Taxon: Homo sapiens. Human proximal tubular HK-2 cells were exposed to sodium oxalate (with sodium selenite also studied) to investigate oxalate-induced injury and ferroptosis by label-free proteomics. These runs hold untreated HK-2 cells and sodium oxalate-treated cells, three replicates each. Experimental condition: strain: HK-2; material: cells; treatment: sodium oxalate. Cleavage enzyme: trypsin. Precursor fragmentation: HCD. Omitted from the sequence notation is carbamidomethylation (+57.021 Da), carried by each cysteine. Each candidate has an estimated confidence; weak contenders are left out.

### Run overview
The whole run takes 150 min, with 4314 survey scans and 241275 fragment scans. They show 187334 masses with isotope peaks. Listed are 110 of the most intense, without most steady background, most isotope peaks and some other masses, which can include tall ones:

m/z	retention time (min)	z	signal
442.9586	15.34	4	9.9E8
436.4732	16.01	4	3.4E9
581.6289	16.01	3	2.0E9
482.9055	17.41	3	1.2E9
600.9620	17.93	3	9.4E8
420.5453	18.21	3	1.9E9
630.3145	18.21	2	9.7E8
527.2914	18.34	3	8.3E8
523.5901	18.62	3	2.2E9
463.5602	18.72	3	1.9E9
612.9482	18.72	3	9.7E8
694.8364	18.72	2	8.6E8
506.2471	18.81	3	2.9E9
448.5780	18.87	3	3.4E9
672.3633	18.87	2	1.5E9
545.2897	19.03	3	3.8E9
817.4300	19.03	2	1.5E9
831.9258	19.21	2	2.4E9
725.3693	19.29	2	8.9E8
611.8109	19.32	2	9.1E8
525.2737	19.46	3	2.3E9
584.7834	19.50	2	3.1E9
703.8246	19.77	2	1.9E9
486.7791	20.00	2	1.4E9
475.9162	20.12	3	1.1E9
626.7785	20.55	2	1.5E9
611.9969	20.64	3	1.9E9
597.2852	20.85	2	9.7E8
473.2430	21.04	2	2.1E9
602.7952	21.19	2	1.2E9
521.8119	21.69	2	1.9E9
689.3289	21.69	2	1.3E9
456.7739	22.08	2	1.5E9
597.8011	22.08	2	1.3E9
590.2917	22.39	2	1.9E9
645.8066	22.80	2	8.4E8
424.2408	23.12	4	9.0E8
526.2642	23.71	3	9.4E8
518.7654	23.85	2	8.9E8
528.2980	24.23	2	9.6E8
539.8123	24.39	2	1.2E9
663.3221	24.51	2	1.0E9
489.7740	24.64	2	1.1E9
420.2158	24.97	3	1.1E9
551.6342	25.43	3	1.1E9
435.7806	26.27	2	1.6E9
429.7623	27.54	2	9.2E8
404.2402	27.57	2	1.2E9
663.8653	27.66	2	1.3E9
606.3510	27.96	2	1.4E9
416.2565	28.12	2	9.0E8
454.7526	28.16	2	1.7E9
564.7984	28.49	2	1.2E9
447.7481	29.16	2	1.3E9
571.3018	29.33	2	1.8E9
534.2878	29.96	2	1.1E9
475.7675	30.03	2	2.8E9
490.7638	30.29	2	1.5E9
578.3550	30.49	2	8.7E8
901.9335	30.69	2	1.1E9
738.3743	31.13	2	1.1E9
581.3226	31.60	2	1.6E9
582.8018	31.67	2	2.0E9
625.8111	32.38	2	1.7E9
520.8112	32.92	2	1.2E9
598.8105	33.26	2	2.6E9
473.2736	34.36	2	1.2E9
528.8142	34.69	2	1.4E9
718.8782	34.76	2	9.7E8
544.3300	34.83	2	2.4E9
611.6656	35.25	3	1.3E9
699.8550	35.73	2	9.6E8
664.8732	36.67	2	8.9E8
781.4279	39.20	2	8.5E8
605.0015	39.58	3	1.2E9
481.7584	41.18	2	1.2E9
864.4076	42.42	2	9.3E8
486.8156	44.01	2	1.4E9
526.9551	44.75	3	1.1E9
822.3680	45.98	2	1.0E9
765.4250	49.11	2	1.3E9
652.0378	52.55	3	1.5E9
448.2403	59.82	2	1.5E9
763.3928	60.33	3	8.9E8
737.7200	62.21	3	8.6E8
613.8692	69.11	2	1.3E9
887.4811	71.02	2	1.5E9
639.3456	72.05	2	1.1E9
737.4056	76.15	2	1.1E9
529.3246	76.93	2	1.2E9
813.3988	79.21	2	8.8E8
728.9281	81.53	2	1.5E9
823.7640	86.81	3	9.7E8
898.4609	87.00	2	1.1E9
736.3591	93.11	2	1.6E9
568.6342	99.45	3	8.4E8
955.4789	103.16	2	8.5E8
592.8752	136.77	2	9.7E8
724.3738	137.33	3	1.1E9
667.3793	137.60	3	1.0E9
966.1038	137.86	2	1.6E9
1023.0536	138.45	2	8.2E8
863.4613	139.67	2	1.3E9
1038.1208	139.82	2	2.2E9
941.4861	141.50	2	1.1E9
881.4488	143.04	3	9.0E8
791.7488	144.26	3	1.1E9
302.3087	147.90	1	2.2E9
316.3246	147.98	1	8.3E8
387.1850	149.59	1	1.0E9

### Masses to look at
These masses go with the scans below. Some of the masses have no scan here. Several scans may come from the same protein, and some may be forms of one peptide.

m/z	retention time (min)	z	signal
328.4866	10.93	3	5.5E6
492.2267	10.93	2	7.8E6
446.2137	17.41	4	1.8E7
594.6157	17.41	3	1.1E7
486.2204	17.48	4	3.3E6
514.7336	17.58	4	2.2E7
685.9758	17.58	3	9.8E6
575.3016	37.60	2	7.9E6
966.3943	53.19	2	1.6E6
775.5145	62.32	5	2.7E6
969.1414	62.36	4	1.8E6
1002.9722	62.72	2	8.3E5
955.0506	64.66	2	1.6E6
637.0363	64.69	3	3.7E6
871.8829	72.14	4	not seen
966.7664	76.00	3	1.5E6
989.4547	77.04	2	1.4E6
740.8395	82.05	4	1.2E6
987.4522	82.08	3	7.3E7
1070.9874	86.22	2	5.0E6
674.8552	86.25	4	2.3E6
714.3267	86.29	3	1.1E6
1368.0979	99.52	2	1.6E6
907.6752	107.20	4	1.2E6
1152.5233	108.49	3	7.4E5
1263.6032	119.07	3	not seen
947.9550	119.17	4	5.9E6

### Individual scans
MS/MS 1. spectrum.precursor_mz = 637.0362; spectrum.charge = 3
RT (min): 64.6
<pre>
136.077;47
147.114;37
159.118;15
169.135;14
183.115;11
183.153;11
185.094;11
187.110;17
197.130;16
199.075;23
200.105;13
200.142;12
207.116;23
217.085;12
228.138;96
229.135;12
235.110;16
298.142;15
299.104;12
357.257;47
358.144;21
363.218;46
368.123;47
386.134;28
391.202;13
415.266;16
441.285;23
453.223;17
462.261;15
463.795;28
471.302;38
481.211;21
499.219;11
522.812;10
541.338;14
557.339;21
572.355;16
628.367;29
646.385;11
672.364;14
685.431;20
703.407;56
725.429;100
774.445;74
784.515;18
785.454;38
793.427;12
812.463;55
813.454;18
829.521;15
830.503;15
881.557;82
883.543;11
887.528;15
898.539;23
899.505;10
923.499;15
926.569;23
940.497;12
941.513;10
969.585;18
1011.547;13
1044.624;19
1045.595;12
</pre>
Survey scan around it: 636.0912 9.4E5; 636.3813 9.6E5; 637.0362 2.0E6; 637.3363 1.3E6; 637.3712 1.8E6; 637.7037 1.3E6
Assigned peaks:
147.114,y1 +K
357.257,y3 +PL
628.367,y6 +AAE
725.429,y7 +P
363.218,y7²⁺
812.463,y8 +S
1011.547,y10 +AQ
187.110,b2 +VS
557.339,b5 +EIK
672.364,b6 +D
785.454,b7 +I
898.539,b8 +L
969.585,b9 +A
923.499,y9-NH3
298.142,b3-H2O
703.407,b14-H2O²⁺
Candidates, best first:
1) VSEIKDILAQSPAAEPLK (99%)
Protein: Laminin subunit beta-1 (LAMB1, P07942)

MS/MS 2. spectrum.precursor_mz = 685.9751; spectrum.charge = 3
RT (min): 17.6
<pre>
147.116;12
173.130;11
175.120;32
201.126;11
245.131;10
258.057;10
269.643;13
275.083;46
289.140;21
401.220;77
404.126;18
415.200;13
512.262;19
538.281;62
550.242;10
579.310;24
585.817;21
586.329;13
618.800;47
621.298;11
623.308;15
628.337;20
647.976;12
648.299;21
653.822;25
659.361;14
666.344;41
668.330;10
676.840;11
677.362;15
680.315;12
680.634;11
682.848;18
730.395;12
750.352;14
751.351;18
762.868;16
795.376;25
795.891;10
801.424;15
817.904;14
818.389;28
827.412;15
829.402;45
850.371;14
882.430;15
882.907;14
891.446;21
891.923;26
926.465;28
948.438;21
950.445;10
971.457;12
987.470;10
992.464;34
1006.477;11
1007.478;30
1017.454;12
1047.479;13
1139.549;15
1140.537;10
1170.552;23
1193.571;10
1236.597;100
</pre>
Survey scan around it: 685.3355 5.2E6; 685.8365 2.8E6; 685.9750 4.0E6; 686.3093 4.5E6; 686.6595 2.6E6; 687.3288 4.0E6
Assigned peaks:
175.120,y1 +R
401.220,y3 +PE
538.281,y4 +H
269.643,y4²⁺
666.344,y5 +Q
829.402,y6 +Y
415.200,y6²⁺
992.464,y7 +Y
1139.549,y8 +F
1236.597,y9 +P
618.800,y9²⁺
682.848,y10²⁺ +K
762.868,y11²⁺ +C
275.083,b2 +NC
404.126,b3 +E
817.904,y12-H2O²⁺
818.389,y12-NH3²⁺
882.907,y13-NH3²⁺
258.057,b2-NH3
245.131,internal-PF
Candidates, best first:
1) NCEQCKPFYYQHPER (99%)
Protein: Laminin subunit beta-1 (LAMB1, P07942)

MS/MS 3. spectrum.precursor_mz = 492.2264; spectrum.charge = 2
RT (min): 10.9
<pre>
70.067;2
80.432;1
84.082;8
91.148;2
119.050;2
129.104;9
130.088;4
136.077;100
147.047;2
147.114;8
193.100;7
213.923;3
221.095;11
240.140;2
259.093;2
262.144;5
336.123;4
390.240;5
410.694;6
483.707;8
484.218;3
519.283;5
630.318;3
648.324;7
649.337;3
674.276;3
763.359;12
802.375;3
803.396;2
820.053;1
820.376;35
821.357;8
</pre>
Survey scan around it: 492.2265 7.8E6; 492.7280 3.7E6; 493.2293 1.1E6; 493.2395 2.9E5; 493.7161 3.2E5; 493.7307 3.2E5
Assigned peaks:
147.114,y1 +K
262.144,y2 +D
390.240,y3 +K
519.283,y4 +E
648.324,y5 +E
763.359,y6 +D
820.376,y7 +G
410.694,y7²⁺
221.095,b2 +YG
336.123,b3 +D
129.104,y1-H2O
130.088,y1-NH3
630.318,y5-H2O
802.375,y7-H2O
193.100,a2
483.707,precursor-NH3²⁺
259.093,internal-EE
84.082,K-NH3 immonium
136.077,Y immonium
Candidates, best first:
1) YGDEEKDK (99%)
Protein: Calreticulin (CALR, P27797)

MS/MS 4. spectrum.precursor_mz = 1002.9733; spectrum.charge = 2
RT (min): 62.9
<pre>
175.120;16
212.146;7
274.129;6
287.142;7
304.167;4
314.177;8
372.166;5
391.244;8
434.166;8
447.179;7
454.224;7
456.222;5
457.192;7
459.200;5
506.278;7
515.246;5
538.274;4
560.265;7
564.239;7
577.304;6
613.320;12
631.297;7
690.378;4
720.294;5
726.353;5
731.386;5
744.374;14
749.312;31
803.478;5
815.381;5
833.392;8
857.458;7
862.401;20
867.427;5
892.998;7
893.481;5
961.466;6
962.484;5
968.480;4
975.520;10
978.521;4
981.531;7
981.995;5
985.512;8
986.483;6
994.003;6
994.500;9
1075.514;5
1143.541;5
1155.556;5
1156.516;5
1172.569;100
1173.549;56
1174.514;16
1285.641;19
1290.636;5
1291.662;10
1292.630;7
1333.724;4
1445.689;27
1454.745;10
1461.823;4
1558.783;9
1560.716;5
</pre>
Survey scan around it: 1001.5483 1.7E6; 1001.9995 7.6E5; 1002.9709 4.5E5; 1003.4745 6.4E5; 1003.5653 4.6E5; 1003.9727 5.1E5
Assigned peaks:
175.120,y1 +R
749.312,y6
862.401,y7 +I
961.466,y8 +V
1075.514,y9 +N
1172.569,y10 +P
1285.641,y11 +L
1445.689,y12 +C
1558.783,y13 +L
287.142,b3 +TGQ
447.179,b4 +C
560.265,b5 +L
720.294,b6 +C
1143.541,b10
Candidates, best first:
1) TGQCLCLPNVIGQNCDR (99%)
Protein: Laminin subunit beta-1 (LAMB1, P07942)

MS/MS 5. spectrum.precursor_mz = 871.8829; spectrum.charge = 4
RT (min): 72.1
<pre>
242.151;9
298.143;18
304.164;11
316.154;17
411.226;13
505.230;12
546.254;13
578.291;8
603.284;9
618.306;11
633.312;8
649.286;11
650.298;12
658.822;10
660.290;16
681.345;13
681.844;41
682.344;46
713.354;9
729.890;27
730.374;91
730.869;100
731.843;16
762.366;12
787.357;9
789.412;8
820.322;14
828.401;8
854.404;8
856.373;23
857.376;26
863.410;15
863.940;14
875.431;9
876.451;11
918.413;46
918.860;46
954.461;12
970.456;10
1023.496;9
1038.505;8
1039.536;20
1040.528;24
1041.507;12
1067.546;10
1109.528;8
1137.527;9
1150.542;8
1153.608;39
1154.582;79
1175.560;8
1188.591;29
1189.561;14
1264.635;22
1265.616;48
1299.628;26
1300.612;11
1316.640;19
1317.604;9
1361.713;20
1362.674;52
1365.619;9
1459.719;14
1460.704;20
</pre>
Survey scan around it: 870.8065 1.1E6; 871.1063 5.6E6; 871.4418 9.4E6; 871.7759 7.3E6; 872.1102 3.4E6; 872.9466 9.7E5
Assigned peaks:
546.254,y4
660.290,y6 +GG
820.322,y7 +C
242.151,b2 +LQ
Candidates, best first:
1) LQSLDLSAAAEMTCGTPPGASCSETECGGPNCR (60%)
2) anything else (40%)
Protein: Laminin subunit beta-1 (LAMB1, P07942), if the peptide is right

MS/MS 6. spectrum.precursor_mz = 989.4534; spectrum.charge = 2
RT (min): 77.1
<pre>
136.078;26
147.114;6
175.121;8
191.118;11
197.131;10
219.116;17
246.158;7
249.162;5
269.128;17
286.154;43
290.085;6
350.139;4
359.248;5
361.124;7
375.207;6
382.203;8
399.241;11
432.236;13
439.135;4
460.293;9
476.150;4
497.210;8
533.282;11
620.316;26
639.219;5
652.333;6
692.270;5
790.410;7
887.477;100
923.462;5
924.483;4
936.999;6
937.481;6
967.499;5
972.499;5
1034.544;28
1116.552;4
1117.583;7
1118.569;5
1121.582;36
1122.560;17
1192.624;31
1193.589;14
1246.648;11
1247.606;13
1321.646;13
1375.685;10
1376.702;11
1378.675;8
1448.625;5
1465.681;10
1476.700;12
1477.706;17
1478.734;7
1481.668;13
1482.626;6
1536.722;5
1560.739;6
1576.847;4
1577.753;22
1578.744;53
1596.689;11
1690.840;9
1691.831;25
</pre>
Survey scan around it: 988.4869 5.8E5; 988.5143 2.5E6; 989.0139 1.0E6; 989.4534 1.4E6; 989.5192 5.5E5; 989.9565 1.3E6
Assigned peaks:
147.114,y1 +K
375.207,y3 +PM
432.236,y4 +G
533.282,y5 +T
620.316,y6 +S
790.410,y8 +GI
887.477,y9 +P
1034.544,y10 +F
1121.582,y11 +S
1192.624,y12 +A
1321.646,y13 +E
1481.668,y14 +C
1596.689,y15 +D
219.116,b2 +FA
497.210,b4 +YD
652.333,y13-H2O²⁺
1578.744,y15-H2O
639.219,b5-H2O
191.118,a2
290.085,internal-CE
350.139,internal-AYD
361.124,internal-CEA
439.135,internal-YDC
476.150,internal-DCEA
136.078,Y immonium
Candidates, best first:
1) FAYDCEASFPGISTGPMK (99%)
Protein: Laminin subunit beta-1 (LAMB1, P07942)

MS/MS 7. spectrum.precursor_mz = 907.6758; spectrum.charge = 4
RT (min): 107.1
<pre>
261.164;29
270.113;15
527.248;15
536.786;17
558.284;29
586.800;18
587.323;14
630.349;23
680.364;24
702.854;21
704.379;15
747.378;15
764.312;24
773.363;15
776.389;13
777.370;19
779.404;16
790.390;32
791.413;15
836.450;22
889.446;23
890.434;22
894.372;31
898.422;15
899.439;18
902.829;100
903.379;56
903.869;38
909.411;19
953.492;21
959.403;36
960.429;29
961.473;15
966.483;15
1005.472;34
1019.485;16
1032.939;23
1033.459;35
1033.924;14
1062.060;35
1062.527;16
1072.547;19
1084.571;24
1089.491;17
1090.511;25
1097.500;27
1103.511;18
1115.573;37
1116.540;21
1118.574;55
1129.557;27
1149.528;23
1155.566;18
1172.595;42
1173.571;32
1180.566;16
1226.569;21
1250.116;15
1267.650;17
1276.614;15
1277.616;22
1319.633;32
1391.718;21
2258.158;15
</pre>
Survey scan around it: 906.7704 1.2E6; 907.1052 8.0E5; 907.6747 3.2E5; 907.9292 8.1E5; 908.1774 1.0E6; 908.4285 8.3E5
Assigned peaks:
630.349,y6
790.390,y7 +C
1115.573,y10 +PDI
558.284,y10²⁺
1172.595,y11 +G
586.800,y11²⁺
1319.633,y12 +F
261.164,b2 +LF
894.372,b16²⁺
1032.939,b18²⁺ +YN
1089.491,b19²⁺ +I
773.363,y7-NH3
1155.566,y11-NH3
898.422,b8-NH3
270.113,internal-GPD
527.248,internal-PNSLD
Candidates, best first:
1) LFPNSLDQTDMHGDSEYNIMFGPDICGPGTK(carb)K (30%)
2) LFPNSLDQTDMHGDSEYNIMFGPDICGPGTKK(carb) (10%)
3) anything else (60%)
Positional isomers that this scan does not fully resolve.
Protein: Calreticulin (CALR, P27797), if the peptide is right

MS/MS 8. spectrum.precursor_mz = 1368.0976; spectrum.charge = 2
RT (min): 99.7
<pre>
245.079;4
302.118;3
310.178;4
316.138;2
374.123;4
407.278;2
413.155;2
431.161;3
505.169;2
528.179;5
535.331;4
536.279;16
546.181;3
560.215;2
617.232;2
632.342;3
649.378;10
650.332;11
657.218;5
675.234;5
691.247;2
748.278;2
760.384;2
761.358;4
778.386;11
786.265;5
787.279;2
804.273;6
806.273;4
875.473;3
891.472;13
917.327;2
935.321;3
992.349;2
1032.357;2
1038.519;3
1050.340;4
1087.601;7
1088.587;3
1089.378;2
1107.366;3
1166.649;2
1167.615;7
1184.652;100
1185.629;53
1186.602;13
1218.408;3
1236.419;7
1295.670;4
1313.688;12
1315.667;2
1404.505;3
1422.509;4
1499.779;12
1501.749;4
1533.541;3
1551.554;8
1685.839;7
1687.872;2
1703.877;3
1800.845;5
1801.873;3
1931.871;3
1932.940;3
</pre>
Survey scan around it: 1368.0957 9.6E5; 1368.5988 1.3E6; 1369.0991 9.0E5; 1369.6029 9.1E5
Assigned peaks:
310.178,y2 +YK
536.279,y4 +PE
650.332,y5 +N
778.386,y6 +Q
891.472,y7 +I
1087.601,y9 +PV
1184.652,y10 +P
1313.688,y11 +E
1499.779,y12 +W
1685.839,y14 +GE
1800.845,y15 +D
1931.871,y16 +M
245.079,b2 +ED
431.161,b3 +W
546.181,b4 +D
675.234,b5 +E
804.273,b6 +E
935.321,b7 +M
1050.340,b8 +D
1107.366,b9 +G
1236.419,b10 +E
1422.509,b11 +W
1551.554,b12 +E
760.384,y6-H2O
761.358,y6-NH3
1166.649,y10-H2O
1167.615,y10-NH3
1295.670,y11-H2O
413.155,b3-H2O
528.179,b4-H2O
657.218,b5-H2O
786.265,b6-H2O
1032.357,b8-H2O
1089.378,b9-H2O
1218.408,b10-H2O
1404.505,b11-H2O
1533.541,b12-H2O
302.118,internal-DW
374.123,internal-DEE
505.169,internal-DEEM
535.331,internal-PPVIQ
649.378,internal-PPVIQN
Candidates, best first:
1) EDWDEEMDGEWEPPVIQNPEYK (99%)
Protein: Calreticulin (CALR, P27797)

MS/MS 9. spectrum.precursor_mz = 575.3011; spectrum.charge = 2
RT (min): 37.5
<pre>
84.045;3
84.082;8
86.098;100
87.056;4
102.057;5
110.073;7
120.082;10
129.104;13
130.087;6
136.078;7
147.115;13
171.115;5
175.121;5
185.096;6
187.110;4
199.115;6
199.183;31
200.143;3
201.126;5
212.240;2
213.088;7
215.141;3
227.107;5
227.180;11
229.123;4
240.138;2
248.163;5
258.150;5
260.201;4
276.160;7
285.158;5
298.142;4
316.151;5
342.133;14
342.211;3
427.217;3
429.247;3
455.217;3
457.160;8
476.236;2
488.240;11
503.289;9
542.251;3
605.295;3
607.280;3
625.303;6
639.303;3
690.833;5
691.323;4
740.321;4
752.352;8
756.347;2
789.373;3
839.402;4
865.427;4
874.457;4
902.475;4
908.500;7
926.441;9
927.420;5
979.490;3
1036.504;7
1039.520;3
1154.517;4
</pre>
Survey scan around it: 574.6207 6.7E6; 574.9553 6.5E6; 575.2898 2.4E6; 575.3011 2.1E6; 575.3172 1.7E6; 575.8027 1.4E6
Assigned peaks:
147.115,y1 +K
276.160,y2 +E
476.236,y4 +EA
752.352,y6 +FE
865.427,y7 +L
979.490,y8 +N
1036.504,y9 +G
171.115,b2 +IG
285.158,b3 +N
129.104,y1-H2O
130.087,y1-NH3
258.150,y2-H2O
84.045,E-H2O immonium
84.082,K-NH3 immonium
86.098,L/I immonium
87.056,N immonium
102.057,E immonium
120.082,F immonium
Candidates, best first:
1) IGNLFEEAEK (99%)
Protein: Laminin subunit beta-1 (LAMB1, P07942)

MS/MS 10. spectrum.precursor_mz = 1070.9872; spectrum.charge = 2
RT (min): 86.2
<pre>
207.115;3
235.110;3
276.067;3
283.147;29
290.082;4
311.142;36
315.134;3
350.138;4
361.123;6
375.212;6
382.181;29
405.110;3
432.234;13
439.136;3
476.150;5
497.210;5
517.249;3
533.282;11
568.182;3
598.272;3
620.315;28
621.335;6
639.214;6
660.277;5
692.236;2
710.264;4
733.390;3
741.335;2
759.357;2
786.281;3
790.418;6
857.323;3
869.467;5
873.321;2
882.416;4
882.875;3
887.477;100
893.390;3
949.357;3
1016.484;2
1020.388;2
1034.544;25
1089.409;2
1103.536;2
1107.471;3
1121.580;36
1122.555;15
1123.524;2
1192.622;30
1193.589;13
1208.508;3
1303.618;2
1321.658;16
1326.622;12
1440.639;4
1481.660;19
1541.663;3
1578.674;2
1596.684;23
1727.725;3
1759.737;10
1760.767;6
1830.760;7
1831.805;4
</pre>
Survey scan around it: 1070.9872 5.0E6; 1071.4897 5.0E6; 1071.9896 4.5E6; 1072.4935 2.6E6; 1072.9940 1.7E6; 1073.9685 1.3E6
Against scan 6, the neutral mass is about 163.07 Da heavier. Shared peaks include that scan's y6, y8, y9, y10, y11, y12, y13 and y14. Shifted by that mass: scan 6's b2 to 382.181 (b3 here), b4 to 660.277 (b5 here).
Assigned peaks:
375.212,y3 +PMK
432.234,y4 +G
533.282,y5 +T
620.315,y6 +S
733.390,y7 +I
790.418,y8 +G
887.477,y9 +P
1034.544,y10 +F
1121.580,y11 +S
1192.622,y12 +A
1321.658,y13 +E
1481.660,y14 +C
741.335,y14²⁺
311.142,b2 +YF
382.181,b3 +A
660.277,b5 +YD
949.357,b7 +CE
1020.388,b8 +A
869.467,y9-H2O
1089.409,b9-H2O
283.147,a2
207.115,internal-AY-CO
235.110,internal-AY
276.067,internal-DC
290.082,internal-CE
350.138,internal-AYD
361.123,internal-CEA
405.110,internal-DCE
439.136,internal-YDC
476.150,internal-DCEA
497.210,internal-FAYD
Candidates, best first:
1) YFAYDCEASFPGISTGPMK (98%)
Protein: Laminin subunit beta-1 (LAMB1, P07942)

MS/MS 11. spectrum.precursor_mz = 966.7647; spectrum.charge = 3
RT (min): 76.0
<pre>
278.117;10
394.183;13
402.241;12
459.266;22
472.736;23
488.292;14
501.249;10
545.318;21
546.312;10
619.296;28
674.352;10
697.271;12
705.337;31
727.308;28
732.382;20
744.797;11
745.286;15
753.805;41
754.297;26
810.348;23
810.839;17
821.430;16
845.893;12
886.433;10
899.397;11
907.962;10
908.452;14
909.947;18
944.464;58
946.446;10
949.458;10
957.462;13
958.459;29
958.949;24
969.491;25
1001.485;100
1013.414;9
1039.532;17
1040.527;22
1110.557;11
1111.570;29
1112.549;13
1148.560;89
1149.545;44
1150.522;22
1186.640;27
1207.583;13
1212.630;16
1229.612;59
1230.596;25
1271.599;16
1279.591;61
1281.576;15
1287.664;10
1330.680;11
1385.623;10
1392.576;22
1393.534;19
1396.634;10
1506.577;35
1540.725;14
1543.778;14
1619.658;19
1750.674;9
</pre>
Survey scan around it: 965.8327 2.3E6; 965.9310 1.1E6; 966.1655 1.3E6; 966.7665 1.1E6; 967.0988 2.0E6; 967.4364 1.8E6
Assigned peaks:
402.241,y4
459.266,y5 +G
619.296,y6 +C
732.382,y7 +I
944.464,y9 +PD
472.736,y9²⁺
1001.485,y10 +G
501.249,y10²⁺
1148.560,y11 +F
1279.591,y12 +M
1013.414,b9
753.805,b13²⁺
810.348,b14²⁺ +I
744.797,b13-H2O²⁺
745.286,b13-NH3²⁺
Candidates, best first:
1) LDQTDMHGDSEYNIMFGPDICGPGTK (90%)
Protein: Calreticulin (CALR, P27797)

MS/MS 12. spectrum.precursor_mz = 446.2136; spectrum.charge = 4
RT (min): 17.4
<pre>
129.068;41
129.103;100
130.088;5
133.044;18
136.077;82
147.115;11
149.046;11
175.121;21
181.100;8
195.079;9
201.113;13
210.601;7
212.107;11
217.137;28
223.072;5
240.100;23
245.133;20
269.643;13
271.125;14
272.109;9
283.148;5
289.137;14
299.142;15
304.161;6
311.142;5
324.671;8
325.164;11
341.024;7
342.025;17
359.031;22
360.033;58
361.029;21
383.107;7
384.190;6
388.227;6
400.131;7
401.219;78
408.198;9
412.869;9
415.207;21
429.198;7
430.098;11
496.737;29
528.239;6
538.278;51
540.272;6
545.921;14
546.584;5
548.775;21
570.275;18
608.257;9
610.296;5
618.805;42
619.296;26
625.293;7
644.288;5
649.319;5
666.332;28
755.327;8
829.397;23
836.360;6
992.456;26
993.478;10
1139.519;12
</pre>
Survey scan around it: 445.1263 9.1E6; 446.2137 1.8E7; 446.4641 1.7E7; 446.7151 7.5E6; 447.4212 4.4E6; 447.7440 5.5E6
Compared with scan 2, the neutral mass is about 274.08 Da lighter. Shared peaks include scan 2's y3, y4, y4²⁺, y5, y6, y6²⁺, y7 and y9²⁺.
Assigned peaks:
175.121,y1 +R
304.161,y2 +E
401.219,y3 +P
201.113,y3²⁺
538.278,y4 +H
269.643,y4²⁺
666.332,y5 +Q
829.397,y6 +Y
415.207,y6²⁺
992.456,y7 +Y
496.737,y7²⁺
1139.519,y8 +F
570.275,y8²⁺
618.805,y9²⁺ +P
412.869,y9³⁺
384.190,y3-NH3
649.319,y5-NH3
324.671,y5-H2O²⁺
325.164,y5-NH3²⁺
610.296,y9-NH3²⁺
240.100,b2-H2O
400.131,b3-H2O
528.239,b4-H2O
625.293,b5-H2O
217.137,internal-PF-CO
245.133,internal-PF
283.148,internal-FY-CO
289.137,internal-CK
311.142,internal-FY
408.198,internal-PFY
133.044,C(cam) immonium
136.077,Y immonium
Candidates, best first:
1) EQCKPFYYQHPER (99%)
Protein: Laminin subunit beta-1 (LAMB1, P07942)

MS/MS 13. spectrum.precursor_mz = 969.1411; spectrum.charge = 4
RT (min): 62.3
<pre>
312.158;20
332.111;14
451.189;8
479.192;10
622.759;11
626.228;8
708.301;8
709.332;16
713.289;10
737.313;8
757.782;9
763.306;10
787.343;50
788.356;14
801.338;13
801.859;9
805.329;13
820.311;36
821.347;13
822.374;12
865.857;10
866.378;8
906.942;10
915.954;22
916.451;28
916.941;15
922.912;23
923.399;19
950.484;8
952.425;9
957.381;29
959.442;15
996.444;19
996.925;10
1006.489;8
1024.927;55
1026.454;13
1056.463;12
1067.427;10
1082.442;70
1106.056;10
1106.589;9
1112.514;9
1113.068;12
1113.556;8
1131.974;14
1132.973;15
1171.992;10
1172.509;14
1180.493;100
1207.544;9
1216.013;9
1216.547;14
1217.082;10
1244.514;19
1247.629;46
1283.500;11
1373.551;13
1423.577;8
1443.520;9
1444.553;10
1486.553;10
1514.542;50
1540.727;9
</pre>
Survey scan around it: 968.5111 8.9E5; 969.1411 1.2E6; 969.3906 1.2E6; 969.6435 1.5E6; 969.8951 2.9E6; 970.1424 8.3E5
Assigned peaks:
626.228,y4
820.311,y6 +GH
957.381,y7 +H
479.192,y7²⁺
1244.514,y10 +GMV
622.759,y10²⁺
1373.551,y11 +E
801.338,y13²⁺ +EV
865.857,y14²⁺ +E
1024.927,y17²⁺ +GFN
1082.442,y18²⁺ +D
1131.974,y19²⁺ +V
1180.493,y20²⁺ +P
787.343,y20³⁺
1216.013,y21²⁺ +A
1443.520,b12
1514.542,b13 +A
757.782,b13²⁺
1171.992,y20-NH3²⁺
1486.553,a13
312.158,internal-PVD
Candidates, best first:
1) GNCFCYGHASECAPVDGFNEEVEGMVHGHCMCR (90%)
Protein: Laminin subunit beta-1 (LAMB1, P07942)

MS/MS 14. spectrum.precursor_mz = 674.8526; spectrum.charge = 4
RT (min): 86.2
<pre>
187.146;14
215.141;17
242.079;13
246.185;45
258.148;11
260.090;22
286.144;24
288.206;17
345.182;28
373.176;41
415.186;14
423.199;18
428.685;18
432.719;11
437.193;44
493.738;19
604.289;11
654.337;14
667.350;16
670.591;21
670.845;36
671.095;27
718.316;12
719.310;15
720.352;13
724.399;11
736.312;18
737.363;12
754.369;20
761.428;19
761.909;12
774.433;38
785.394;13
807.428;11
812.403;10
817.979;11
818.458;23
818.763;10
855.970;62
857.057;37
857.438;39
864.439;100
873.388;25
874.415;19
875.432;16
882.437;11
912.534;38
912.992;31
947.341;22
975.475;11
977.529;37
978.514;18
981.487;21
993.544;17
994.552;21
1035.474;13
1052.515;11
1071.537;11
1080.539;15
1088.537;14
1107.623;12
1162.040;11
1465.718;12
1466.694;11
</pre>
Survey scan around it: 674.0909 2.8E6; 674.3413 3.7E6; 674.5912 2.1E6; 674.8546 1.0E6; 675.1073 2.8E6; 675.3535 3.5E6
Assigned peaks:
246.185,y2 +VK
667.350,y11²⁺
774.433,y13²⁺ +TL
855.970,y14²⁺ +Y
736.312,b6
873.388,b7 +H
437.193,b7²⁺
493.738,b8²⁺ +L
720.352,b18³⁺
718.316,b6-H2O
719.310,b6-NH3
428.685,b7-NH3²⁺
857.438,b14-H2O²⁺
1071.537,b18-NH3²⁺
670.591,precursor-NH3⁴⁺
670.845,precursor-NH3⁴⁺ 13C
671.095,precursor-NH3⁴⁺ 13C2
Candidates, best first:
1) KDDEFTHLYTLIVRPDNTYEVK (75%)
2) anything else (25%)
Protein: Calreticulin (CALR, P27797), if the peptide is right

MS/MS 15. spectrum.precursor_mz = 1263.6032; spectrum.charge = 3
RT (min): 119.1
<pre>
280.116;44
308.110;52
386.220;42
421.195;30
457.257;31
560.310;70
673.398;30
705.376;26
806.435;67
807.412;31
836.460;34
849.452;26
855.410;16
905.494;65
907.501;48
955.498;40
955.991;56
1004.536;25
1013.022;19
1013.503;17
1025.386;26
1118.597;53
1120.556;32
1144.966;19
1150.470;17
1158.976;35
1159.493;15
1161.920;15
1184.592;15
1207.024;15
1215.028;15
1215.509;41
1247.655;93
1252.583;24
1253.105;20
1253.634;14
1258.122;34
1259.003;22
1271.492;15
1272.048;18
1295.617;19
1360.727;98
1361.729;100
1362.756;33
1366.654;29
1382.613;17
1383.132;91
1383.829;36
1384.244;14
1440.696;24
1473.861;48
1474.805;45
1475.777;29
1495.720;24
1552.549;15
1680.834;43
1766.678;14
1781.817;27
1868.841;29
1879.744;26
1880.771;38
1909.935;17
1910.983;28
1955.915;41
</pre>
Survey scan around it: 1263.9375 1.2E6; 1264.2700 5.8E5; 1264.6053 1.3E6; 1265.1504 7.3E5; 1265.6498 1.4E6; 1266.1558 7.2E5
Assigned peaks:
386.220,y3 +PNR
457.257,y4 +A
705.376,y6 +TF
806.435,y7 +T
905.494,y8 +V
1118.597,y10 +NV
1247.655,y11 +E
1360.727,y12 +I
849.452,y15²⁺ +SHL
955.498,y17²⁺ +PD
308.110,b2 +CF
421.195,b3 +I
1025.386,b8
1215.028,b20²⁺
1495.720,y26-NH3²⁺
280.116,a2
955.991,y17²⁺ 13C
1361.729,y12 13C
Candidates, best first:
1) CFICNSQDPYHETLNPDSHLIENVVTTFAPNR (90%)
Protein: Laminin subunit beta-1 (LAMB1, P07942)

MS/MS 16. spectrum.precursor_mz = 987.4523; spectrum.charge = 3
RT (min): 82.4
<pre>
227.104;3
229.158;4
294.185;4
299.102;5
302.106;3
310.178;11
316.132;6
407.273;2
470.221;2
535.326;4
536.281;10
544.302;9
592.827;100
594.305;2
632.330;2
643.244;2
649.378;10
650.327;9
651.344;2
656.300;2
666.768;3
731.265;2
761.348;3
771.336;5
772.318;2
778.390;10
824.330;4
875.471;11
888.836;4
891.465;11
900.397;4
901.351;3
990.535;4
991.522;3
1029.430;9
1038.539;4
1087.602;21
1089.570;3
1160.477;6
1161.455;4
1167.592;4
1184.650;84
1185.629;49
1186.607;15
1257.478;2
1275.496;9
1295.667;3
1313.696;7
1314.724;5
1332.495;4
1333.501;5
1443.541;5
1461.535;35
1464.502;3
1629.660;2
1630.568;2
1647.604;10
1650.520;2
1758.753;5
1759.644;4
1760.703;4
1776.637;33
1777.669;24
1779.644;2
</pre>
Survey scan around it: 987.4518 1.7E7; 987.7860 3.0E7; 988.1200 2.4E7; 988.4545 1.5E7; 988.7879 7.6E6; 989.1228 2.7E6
Relative to scan 8, this peptide measures about 225.15 Da heavier. Shared peaks include scan 8's y2, y4, y5, y6, y7, y9, y10 and y11. Shifted by that mass: scan 8's b2 to 470.221 (b4 here), b3 to 656.300 (b5 here), b4 to 771.336 (b6 here), b5 to 900.397 (b7 here), b6 to 1029.430 (b8 here).
Assigned peaks:
310.178,y2 +YK
536.281,y4 +PE
650.327,y5 +N
778.390,y6 +Q
891.465,y7 +I
990.535,y8 +V
1087.602,y9 +P
544.302,y9²⁺
1184.650,y10 +P
592.827,y10²⁺
1313.696,y11 +E
470.221,b4
656.300,b5 +W
771.336,b6 +D
900.397,b7 +E
1029.430,b8 +E
1160.477,b9 +M
1275.496,b10 +D
1332.495,b11 +G
666.768,b11²⁺
1461.535,b12 +E
731.265,b12²⁺
1647.604,b13 +W
824.330,b13²⁺
1776.637,b14 +E
888.836,b14²⁺
761.348,y6-NH3
1167.592,y10-NH3
1295.667,y11-H2O
227.104,b4-NH3²⁺
1257.478,b10-H2O
1443.541,b12-H2O
1629.660,b13-H2O
1630.568,b13-NH3
1759.644,b14-NH3
294.185,internal-PPV
316.132,internal-EW
535.326,internal-PPVIQ
643.244,internal-PEDWD
1333.501,b11 13C
Candidates, best first:
1) KPEDWDEEMDGEWEPPVIQNPEYK (99%)
Protein: Calreticulin (CALR, P27797)

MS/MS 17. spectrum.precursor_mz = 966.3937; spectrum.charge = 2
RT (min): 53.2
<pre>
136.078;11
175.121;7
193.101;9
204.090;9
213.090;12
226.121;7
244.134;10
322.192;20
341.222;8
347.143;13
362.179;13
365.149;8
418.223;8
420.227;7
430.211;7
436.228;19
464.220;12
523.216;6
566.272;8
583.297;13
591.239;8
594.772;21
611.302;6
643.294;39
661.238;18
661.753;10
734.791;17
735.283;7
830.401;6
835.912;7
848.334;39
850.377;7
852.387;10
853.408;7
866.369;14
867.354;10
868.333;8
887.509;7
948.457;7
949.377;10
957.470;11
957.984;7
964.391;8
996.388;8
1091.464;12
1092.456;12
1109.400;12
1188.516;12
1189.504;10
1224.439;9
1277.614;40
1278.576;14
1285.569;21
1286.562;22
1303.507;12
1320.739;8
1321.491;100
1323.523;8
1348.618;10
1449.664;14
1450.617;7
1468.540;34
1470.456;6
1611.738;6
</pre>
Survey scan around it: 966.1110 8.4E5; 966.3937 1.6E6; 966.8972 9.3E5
Assigned peaks:
591.239,y4
848.334,y6 +PC
949.377,y7 +T
1109.400,y8 +C
1224.439,y9 +D
1321.491,y10 +P
661.238,y10²⁺
1468.540,y11 +F
734.791,y11²⁺
365.149,b4
464.220,b5 +V
347.143,b4-H2O
1323.523,b12-H2O
193.101,a2
226.121,internal-SGV-H2O
244.134,internal-SGV
523.216,internal-PCHQ
136.078,Y immonium
Candidates, best first:
1) GYSGVFPDCTPCHQCF (99%)
Protein: Laminin subunit beta-1 (LAMB1, P07942)

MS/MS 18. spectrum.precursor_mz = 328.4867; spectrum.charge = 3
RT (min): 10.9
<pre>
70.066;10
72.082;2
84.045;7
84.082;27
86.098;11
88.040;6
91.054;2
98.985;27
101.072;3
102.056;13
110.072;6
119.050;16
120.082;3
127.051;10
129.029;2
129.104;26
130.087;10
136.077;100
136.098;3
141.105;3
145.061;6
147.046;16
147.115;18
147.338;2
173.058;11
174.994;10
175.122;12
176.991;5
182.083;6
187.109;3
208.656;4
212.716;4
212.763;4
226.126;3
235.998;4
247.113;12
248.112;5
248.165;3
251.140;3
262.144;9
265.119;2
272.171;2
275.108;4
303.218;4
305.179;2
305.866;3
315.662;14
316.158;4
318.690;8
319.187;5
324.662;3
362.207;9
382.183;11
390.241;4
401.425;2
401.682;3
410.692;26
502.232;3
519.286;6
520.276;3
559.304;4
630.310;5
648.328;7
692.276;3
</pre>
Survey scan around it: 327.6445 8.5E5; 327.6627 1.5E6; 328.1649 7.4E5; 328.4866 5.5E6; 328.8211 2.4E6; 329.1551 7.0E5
The same neutral mass as scan 3, in a different charge state and at about the same time. Recurring here: scan 3's y1, y2, y3, y4, y5 and y7²⁺.
Assigned peaks:
147.115,y1 +K
262.144,y2 +D
390.241,y3 +K
519.286,y4 +E
648.328,y5 +E
324.662,y5²⁺
382.183,y6²⁺ +D
410.692,y7²⁺ +G
129.104,y1-H2O
130.087,y1-NH3
187.109,y3-NH3²⁺
251.140,y4-H2O²⁺
630.310,y5-H2O
315.662,y5-H2O²⁺
316.158,y5-NH3²⁺
401.682,y7-H2O²⁺
84.045,E-H2O immonium
84.082,K-NH3 immonium
88.040,D immonium
102.056,E immonium
136.077,Y immonium
Candidates, best first:
1) YGDEEKDK (99%)
Protein: Calreticulin (CALR, P27797)

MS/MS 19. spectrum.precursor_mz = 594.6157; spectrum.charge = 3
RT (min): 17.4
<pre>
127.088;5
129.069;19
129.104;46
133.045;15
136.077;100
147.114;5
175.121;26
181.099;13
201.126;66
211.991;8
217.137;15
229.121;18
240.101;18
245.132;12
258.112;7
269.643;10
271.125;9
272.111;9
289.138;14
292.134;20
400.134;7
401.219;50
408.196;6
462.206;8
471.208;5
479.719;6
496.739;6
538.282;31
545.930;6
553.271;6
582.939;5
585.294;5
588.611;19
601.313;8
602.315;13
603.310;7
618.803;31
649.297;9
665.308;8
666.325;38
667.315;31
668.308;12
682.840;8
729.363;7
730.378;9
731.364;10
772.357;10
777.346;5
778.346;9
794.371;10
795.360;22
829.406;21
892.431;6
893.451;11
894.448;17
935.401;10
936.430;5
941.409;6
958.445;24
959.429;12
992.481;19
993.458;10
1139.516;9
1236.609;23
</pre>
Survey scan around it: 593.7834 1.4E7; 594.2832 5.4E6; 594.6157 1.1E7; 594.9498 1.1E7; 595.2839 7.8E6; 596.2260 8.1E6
The same neutral mass as scan 12, in a different charge state and at about the same time. The peaks in common include scan 12's y1, y3, y4, y4²⁺, y6, y7²⁺ and y9²⁺.
Assigned peaks:
175.121,y1 +R
401.219,y3 +PE
538.282,y4 +H
269.643,y4²⁺
829.406,y6 +YQ
496.739,y7²⁺ +Y
618.803,y9²⁺ +PF
258.112,b2 +EQ
240.101,b2-H2O
400.134,b3-H2O
772.357,b6-H2O
795.360,b12-H2O²⁺
588.611,precursor-H2O³⁺
217.137,internal-PF-CO
245.132,internal-PF
289.138,internal-CK
292.134,internal-YQ
408.196,internal-PFY
133.045,C(cam) immonium
136.077,Y immonium
Candidates, best first:
1) EQCKPFYYQHPER (99%)
Protein: Laminin subunit beta-1 (LAMB1, P07942)

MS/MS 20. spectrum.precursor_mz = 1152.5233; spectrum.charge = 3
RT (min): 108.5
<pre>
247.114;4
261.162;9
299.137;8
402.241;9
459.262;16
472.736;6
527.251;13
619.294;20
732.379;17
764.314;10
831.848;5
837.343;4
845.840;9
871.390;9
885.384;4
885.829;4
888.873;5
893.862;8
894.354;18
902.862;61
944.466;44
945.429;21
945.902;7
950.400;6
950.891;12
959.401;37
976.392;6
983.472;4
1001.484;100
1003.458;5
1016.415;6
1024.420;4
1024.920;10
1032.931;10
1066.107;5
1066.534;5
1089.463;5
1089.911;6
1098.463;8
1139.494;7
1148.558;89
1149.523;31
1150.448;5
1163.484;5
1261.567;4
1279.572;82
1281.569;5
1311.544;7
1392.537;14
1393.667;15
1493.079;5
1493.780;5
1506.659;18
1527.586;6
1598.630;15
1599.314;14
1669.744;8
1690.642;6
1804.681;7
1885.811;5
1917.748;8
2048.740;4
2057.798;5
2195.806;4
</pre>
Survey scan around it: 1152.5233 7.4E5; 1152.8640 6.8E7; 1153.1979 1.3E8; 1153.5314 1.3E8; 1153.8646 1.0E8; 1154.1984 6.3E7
Assigned peaks:
402.241,y4
459.262,y5 +G
619.294,y6 +C
732.379,y7 +I
944.466,y9 +PD
472.736,y9²⁺
1001.484,y10 +G
1148.558,y11 +F
1089.463,y20²⁺
261.162,b2 +LF
983.472,y10-H2O
1261.567,y12-H2O
893.862,b16-NH3²⁺
299.137,internal-PNS
527.251,internal-PNSLD
Candidates, best first:
1) LFPNSLDQTDM(ox)HGDSEYN(-nh3)IMFGPDICGPGTK (10%)
2) LFPNSLDQ(-nh3)TDMHGDSEYNIM(ox)FGPDICGPGTK (10%)
3) LFPN(-nh3)SLDQTDM(ox)HGDSEYNIMFGPDICGPGTK (10%)
4) LFPNSLDQ(-nh3)TDM(ox)HGDSEYNIMFGPDICGPGTK (5%)
5) anything else (65%)
Positional isomers that this scan does not fully resolve.
Protein: Calreticulin (CALR, P27797), if the peptide is right

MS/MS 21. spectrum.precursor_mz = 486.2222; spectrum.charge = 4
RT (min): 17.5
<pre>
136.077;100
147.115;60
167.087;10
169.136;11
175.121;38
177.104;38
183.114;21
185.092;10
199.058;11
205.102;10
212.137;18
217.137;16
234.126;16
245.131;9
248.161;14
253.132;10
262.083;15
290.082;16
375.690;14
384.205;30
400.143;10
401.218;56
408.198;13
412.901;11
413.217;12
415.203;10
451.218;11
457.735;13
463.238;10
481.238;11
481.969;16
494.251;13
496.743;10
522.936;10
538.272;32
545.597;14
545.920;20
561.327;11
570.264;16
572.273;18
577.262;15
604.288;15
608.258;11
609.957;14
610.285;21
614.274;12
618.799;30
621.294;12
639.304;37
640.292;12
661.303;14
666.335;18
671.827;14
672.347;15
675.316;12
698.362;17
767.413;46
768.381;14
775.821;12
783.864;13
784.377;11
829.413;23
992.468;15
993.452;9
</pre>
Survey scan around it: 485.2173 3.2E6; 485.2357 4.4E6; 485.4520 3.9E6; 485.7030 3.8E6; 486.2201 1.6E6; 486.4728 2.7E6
Against scan 2, this peptide measures about 114.04 Da lighter. Recurring here: scan 2's y1, y3, y4, y5, y6, y6²⁺, y7 and y9²⁺. Moved by the same mass: that scan's b3 to 290.082 (b2 here).
Assigned peaks:
175.121,y1 +R
401.218,y3 +PE
538.272,y4 +H
666.335,y5 +Q
829.413,y6 +Y
415.203,y6²⁺
992.468,y7 +Y
496.743,y7²⁺
570.264,y8²⁺ +F
618.799,y9²⁺ +P
290.082,b2 +CE
610.285,y9-NH3²⁺
262.083,a2
481.969,precursor-NH3⁴⁺
136.077,Y immonium
Candidates, best first:
1) CEQCKPFYYQHPER (99%)
Protein: Laminin subunit beta-1 (LAMB1, P07942)

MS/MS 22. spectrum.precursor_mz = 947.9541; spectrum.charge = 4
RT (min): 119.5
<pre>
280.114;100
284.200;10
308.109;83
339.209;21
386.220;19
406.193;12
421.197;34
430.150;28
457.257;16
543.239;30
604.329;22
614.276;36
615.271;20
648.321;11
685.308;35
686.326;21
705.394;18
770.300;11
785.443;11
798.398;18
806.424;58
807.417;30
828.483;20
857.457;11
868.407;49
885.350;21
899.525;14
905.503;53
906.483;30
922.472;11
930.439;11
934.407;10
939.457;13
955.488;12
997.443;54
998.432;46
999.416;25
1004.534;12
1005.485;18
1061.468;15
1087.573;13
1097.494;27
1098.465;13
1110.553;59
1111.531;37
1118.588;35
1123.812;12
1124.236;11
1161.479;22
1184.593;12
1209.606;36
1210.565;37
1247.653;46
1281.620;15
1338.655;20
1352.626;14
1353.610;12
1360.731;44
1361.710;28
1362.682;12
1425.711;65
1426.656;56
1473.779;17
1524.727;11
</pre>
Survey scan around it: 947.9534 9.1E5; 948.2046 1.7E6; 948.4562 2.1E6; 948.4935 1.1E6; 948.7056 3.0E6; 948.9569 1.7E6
The same neutral mass as scan 15, at another charge and at about the same time. The peaks in common include scan 15's y3, y4, y7, y8, y10, y11, y12 and y17²⁺.
Assigned peaks:
386.220,y3 +PNR
457.257,y4 +A
604.329,y5 +F
806.424,y7 +TT
905.503,y8 +V
1118.588,y10 +NV
1247.653,y11 +E
1360.731,y12 +I
955.488,y17²⁺
308.109,b2 +CF
421.197,b3 +I
1111.531,b28³⁺
280.114,a2
Candidates, best first:
1) CFICNSQDPYHETLNPDSHLIENVVTTFAPNR (90%)
Protein: Laminin subunit beta-1 (LAMB1, P07942)
Likely also present: IGLSVSEVIEGYEIACR (2+), giving b3 284.200, y3 406.193, y5 648.321, b8 785.443, y7 868.407, y10 1209.606, y11 1338.655

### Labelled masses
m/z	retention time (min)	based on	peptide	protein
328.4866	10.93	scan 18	YGDEEKDK	CALR
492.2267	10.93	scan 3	YGDEEKDK	CALR
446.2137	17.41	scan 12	EQCKPFYYQHPER	LAMB1
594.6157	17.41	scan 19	EQCKPFYYQHPER	LAMB1
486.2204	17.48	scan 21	CEQCKPFYYQHPER	LAMB1
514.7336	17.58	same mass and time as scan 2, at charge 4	NCEQCKPFYYQHPER	LAMB1
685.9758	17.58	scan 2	NCEQCKPFYYQHPER	LAMB1
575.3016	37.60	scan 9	IGNLFEEAEK	LAMB1
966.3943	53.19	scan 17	GYSGVFPDCTPCHQCF	LAMB1
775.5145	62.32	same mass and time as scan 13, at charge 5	GNCFCYGHASECAPVDGFNEEVEGMVHGHCMCR	LAMB1
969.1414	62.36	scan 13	GNCFCYGHASECAPVDGFNEEVEGMVHGHCMCR	LAMB1
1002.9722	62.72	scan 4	TGQCLCLPNVIGQNCDR	LAMB1
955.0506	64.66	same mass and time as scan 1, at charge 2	VSEIKDILAQSPAAEPLK	LAMB1
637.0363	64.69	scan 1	VSEIKDILAQSPAAEPLK	LAMB1
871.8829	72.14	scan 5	LQSLDLSAAAEMTCGTPPGASCSETECGGPNCR (uncertain)	LAMB1, if the peptide is right
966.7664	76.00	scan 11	LDQTDMHGDSEYNIMFGPDICGPGTK	CALR
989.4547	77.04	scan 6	FAYDCEASFPGISTGPMK	LAMB1
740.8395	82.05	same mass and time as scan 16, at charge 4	KPEDWDEEMDGEWEPPVIQNPEYK	CALR
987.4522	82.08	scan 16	KPEDWDEEMDGEWEPPVIQNPEYK	CALR
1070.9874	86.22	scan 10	YFAYDCEASFPGISTGPMK	LAMB1
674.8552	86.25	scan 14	KDDEFTHLYTLIVRPDNTYEVK (uncertain)	CALR, if the peptide is right
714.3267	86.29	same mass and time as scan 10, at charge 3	YFAYDCEASFPGISTGPMK	LAMB1
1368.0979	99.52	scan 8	EDWDEEMDGEWEPPVIQNPEYK	CALR
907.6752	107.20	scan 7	LFPNSLDQTDMHGDSEYNIMFGPDICGPGTK(carb)K (only a guess)	CALR, if the peptide is right
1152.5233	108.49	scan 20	LFPNSLDQTDM(ox)HGDSEYN(-nh3)IMFGPDICGPGTK (only a guess)	CALR, if the peptide is right
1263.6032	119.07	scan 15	CFICNSQDPYHETLNPDSHLIENVVTTFAPNR	LAMB1
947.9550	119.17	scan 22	CFICNSQDPYHETLNPDSHLIENVVTTFAPNR	LAMB1

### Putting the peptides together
- Scans 1, 2, 4, 6, 9, 10, 12, 13, 15, 17, 19, 21 and 22: 11 peptides of Laminin subunit beta-1 (LAMB1, P07942). These scans cover residues 76-107, 165-183, 269-301, 373-387, 1051-1067, 1168-1183, 1227-1244 and 1246-1255 of its 1786 residues. Scan 5 may belong here too.
- Scans 3, 8, 11, 16 and 18: 4 peptides of Calreticulin (CALR, P27797). These scans cover residues 57-64, 117-142 and 249-272 of its 417 residues. Scans 7, 14 and 20 may belong here too.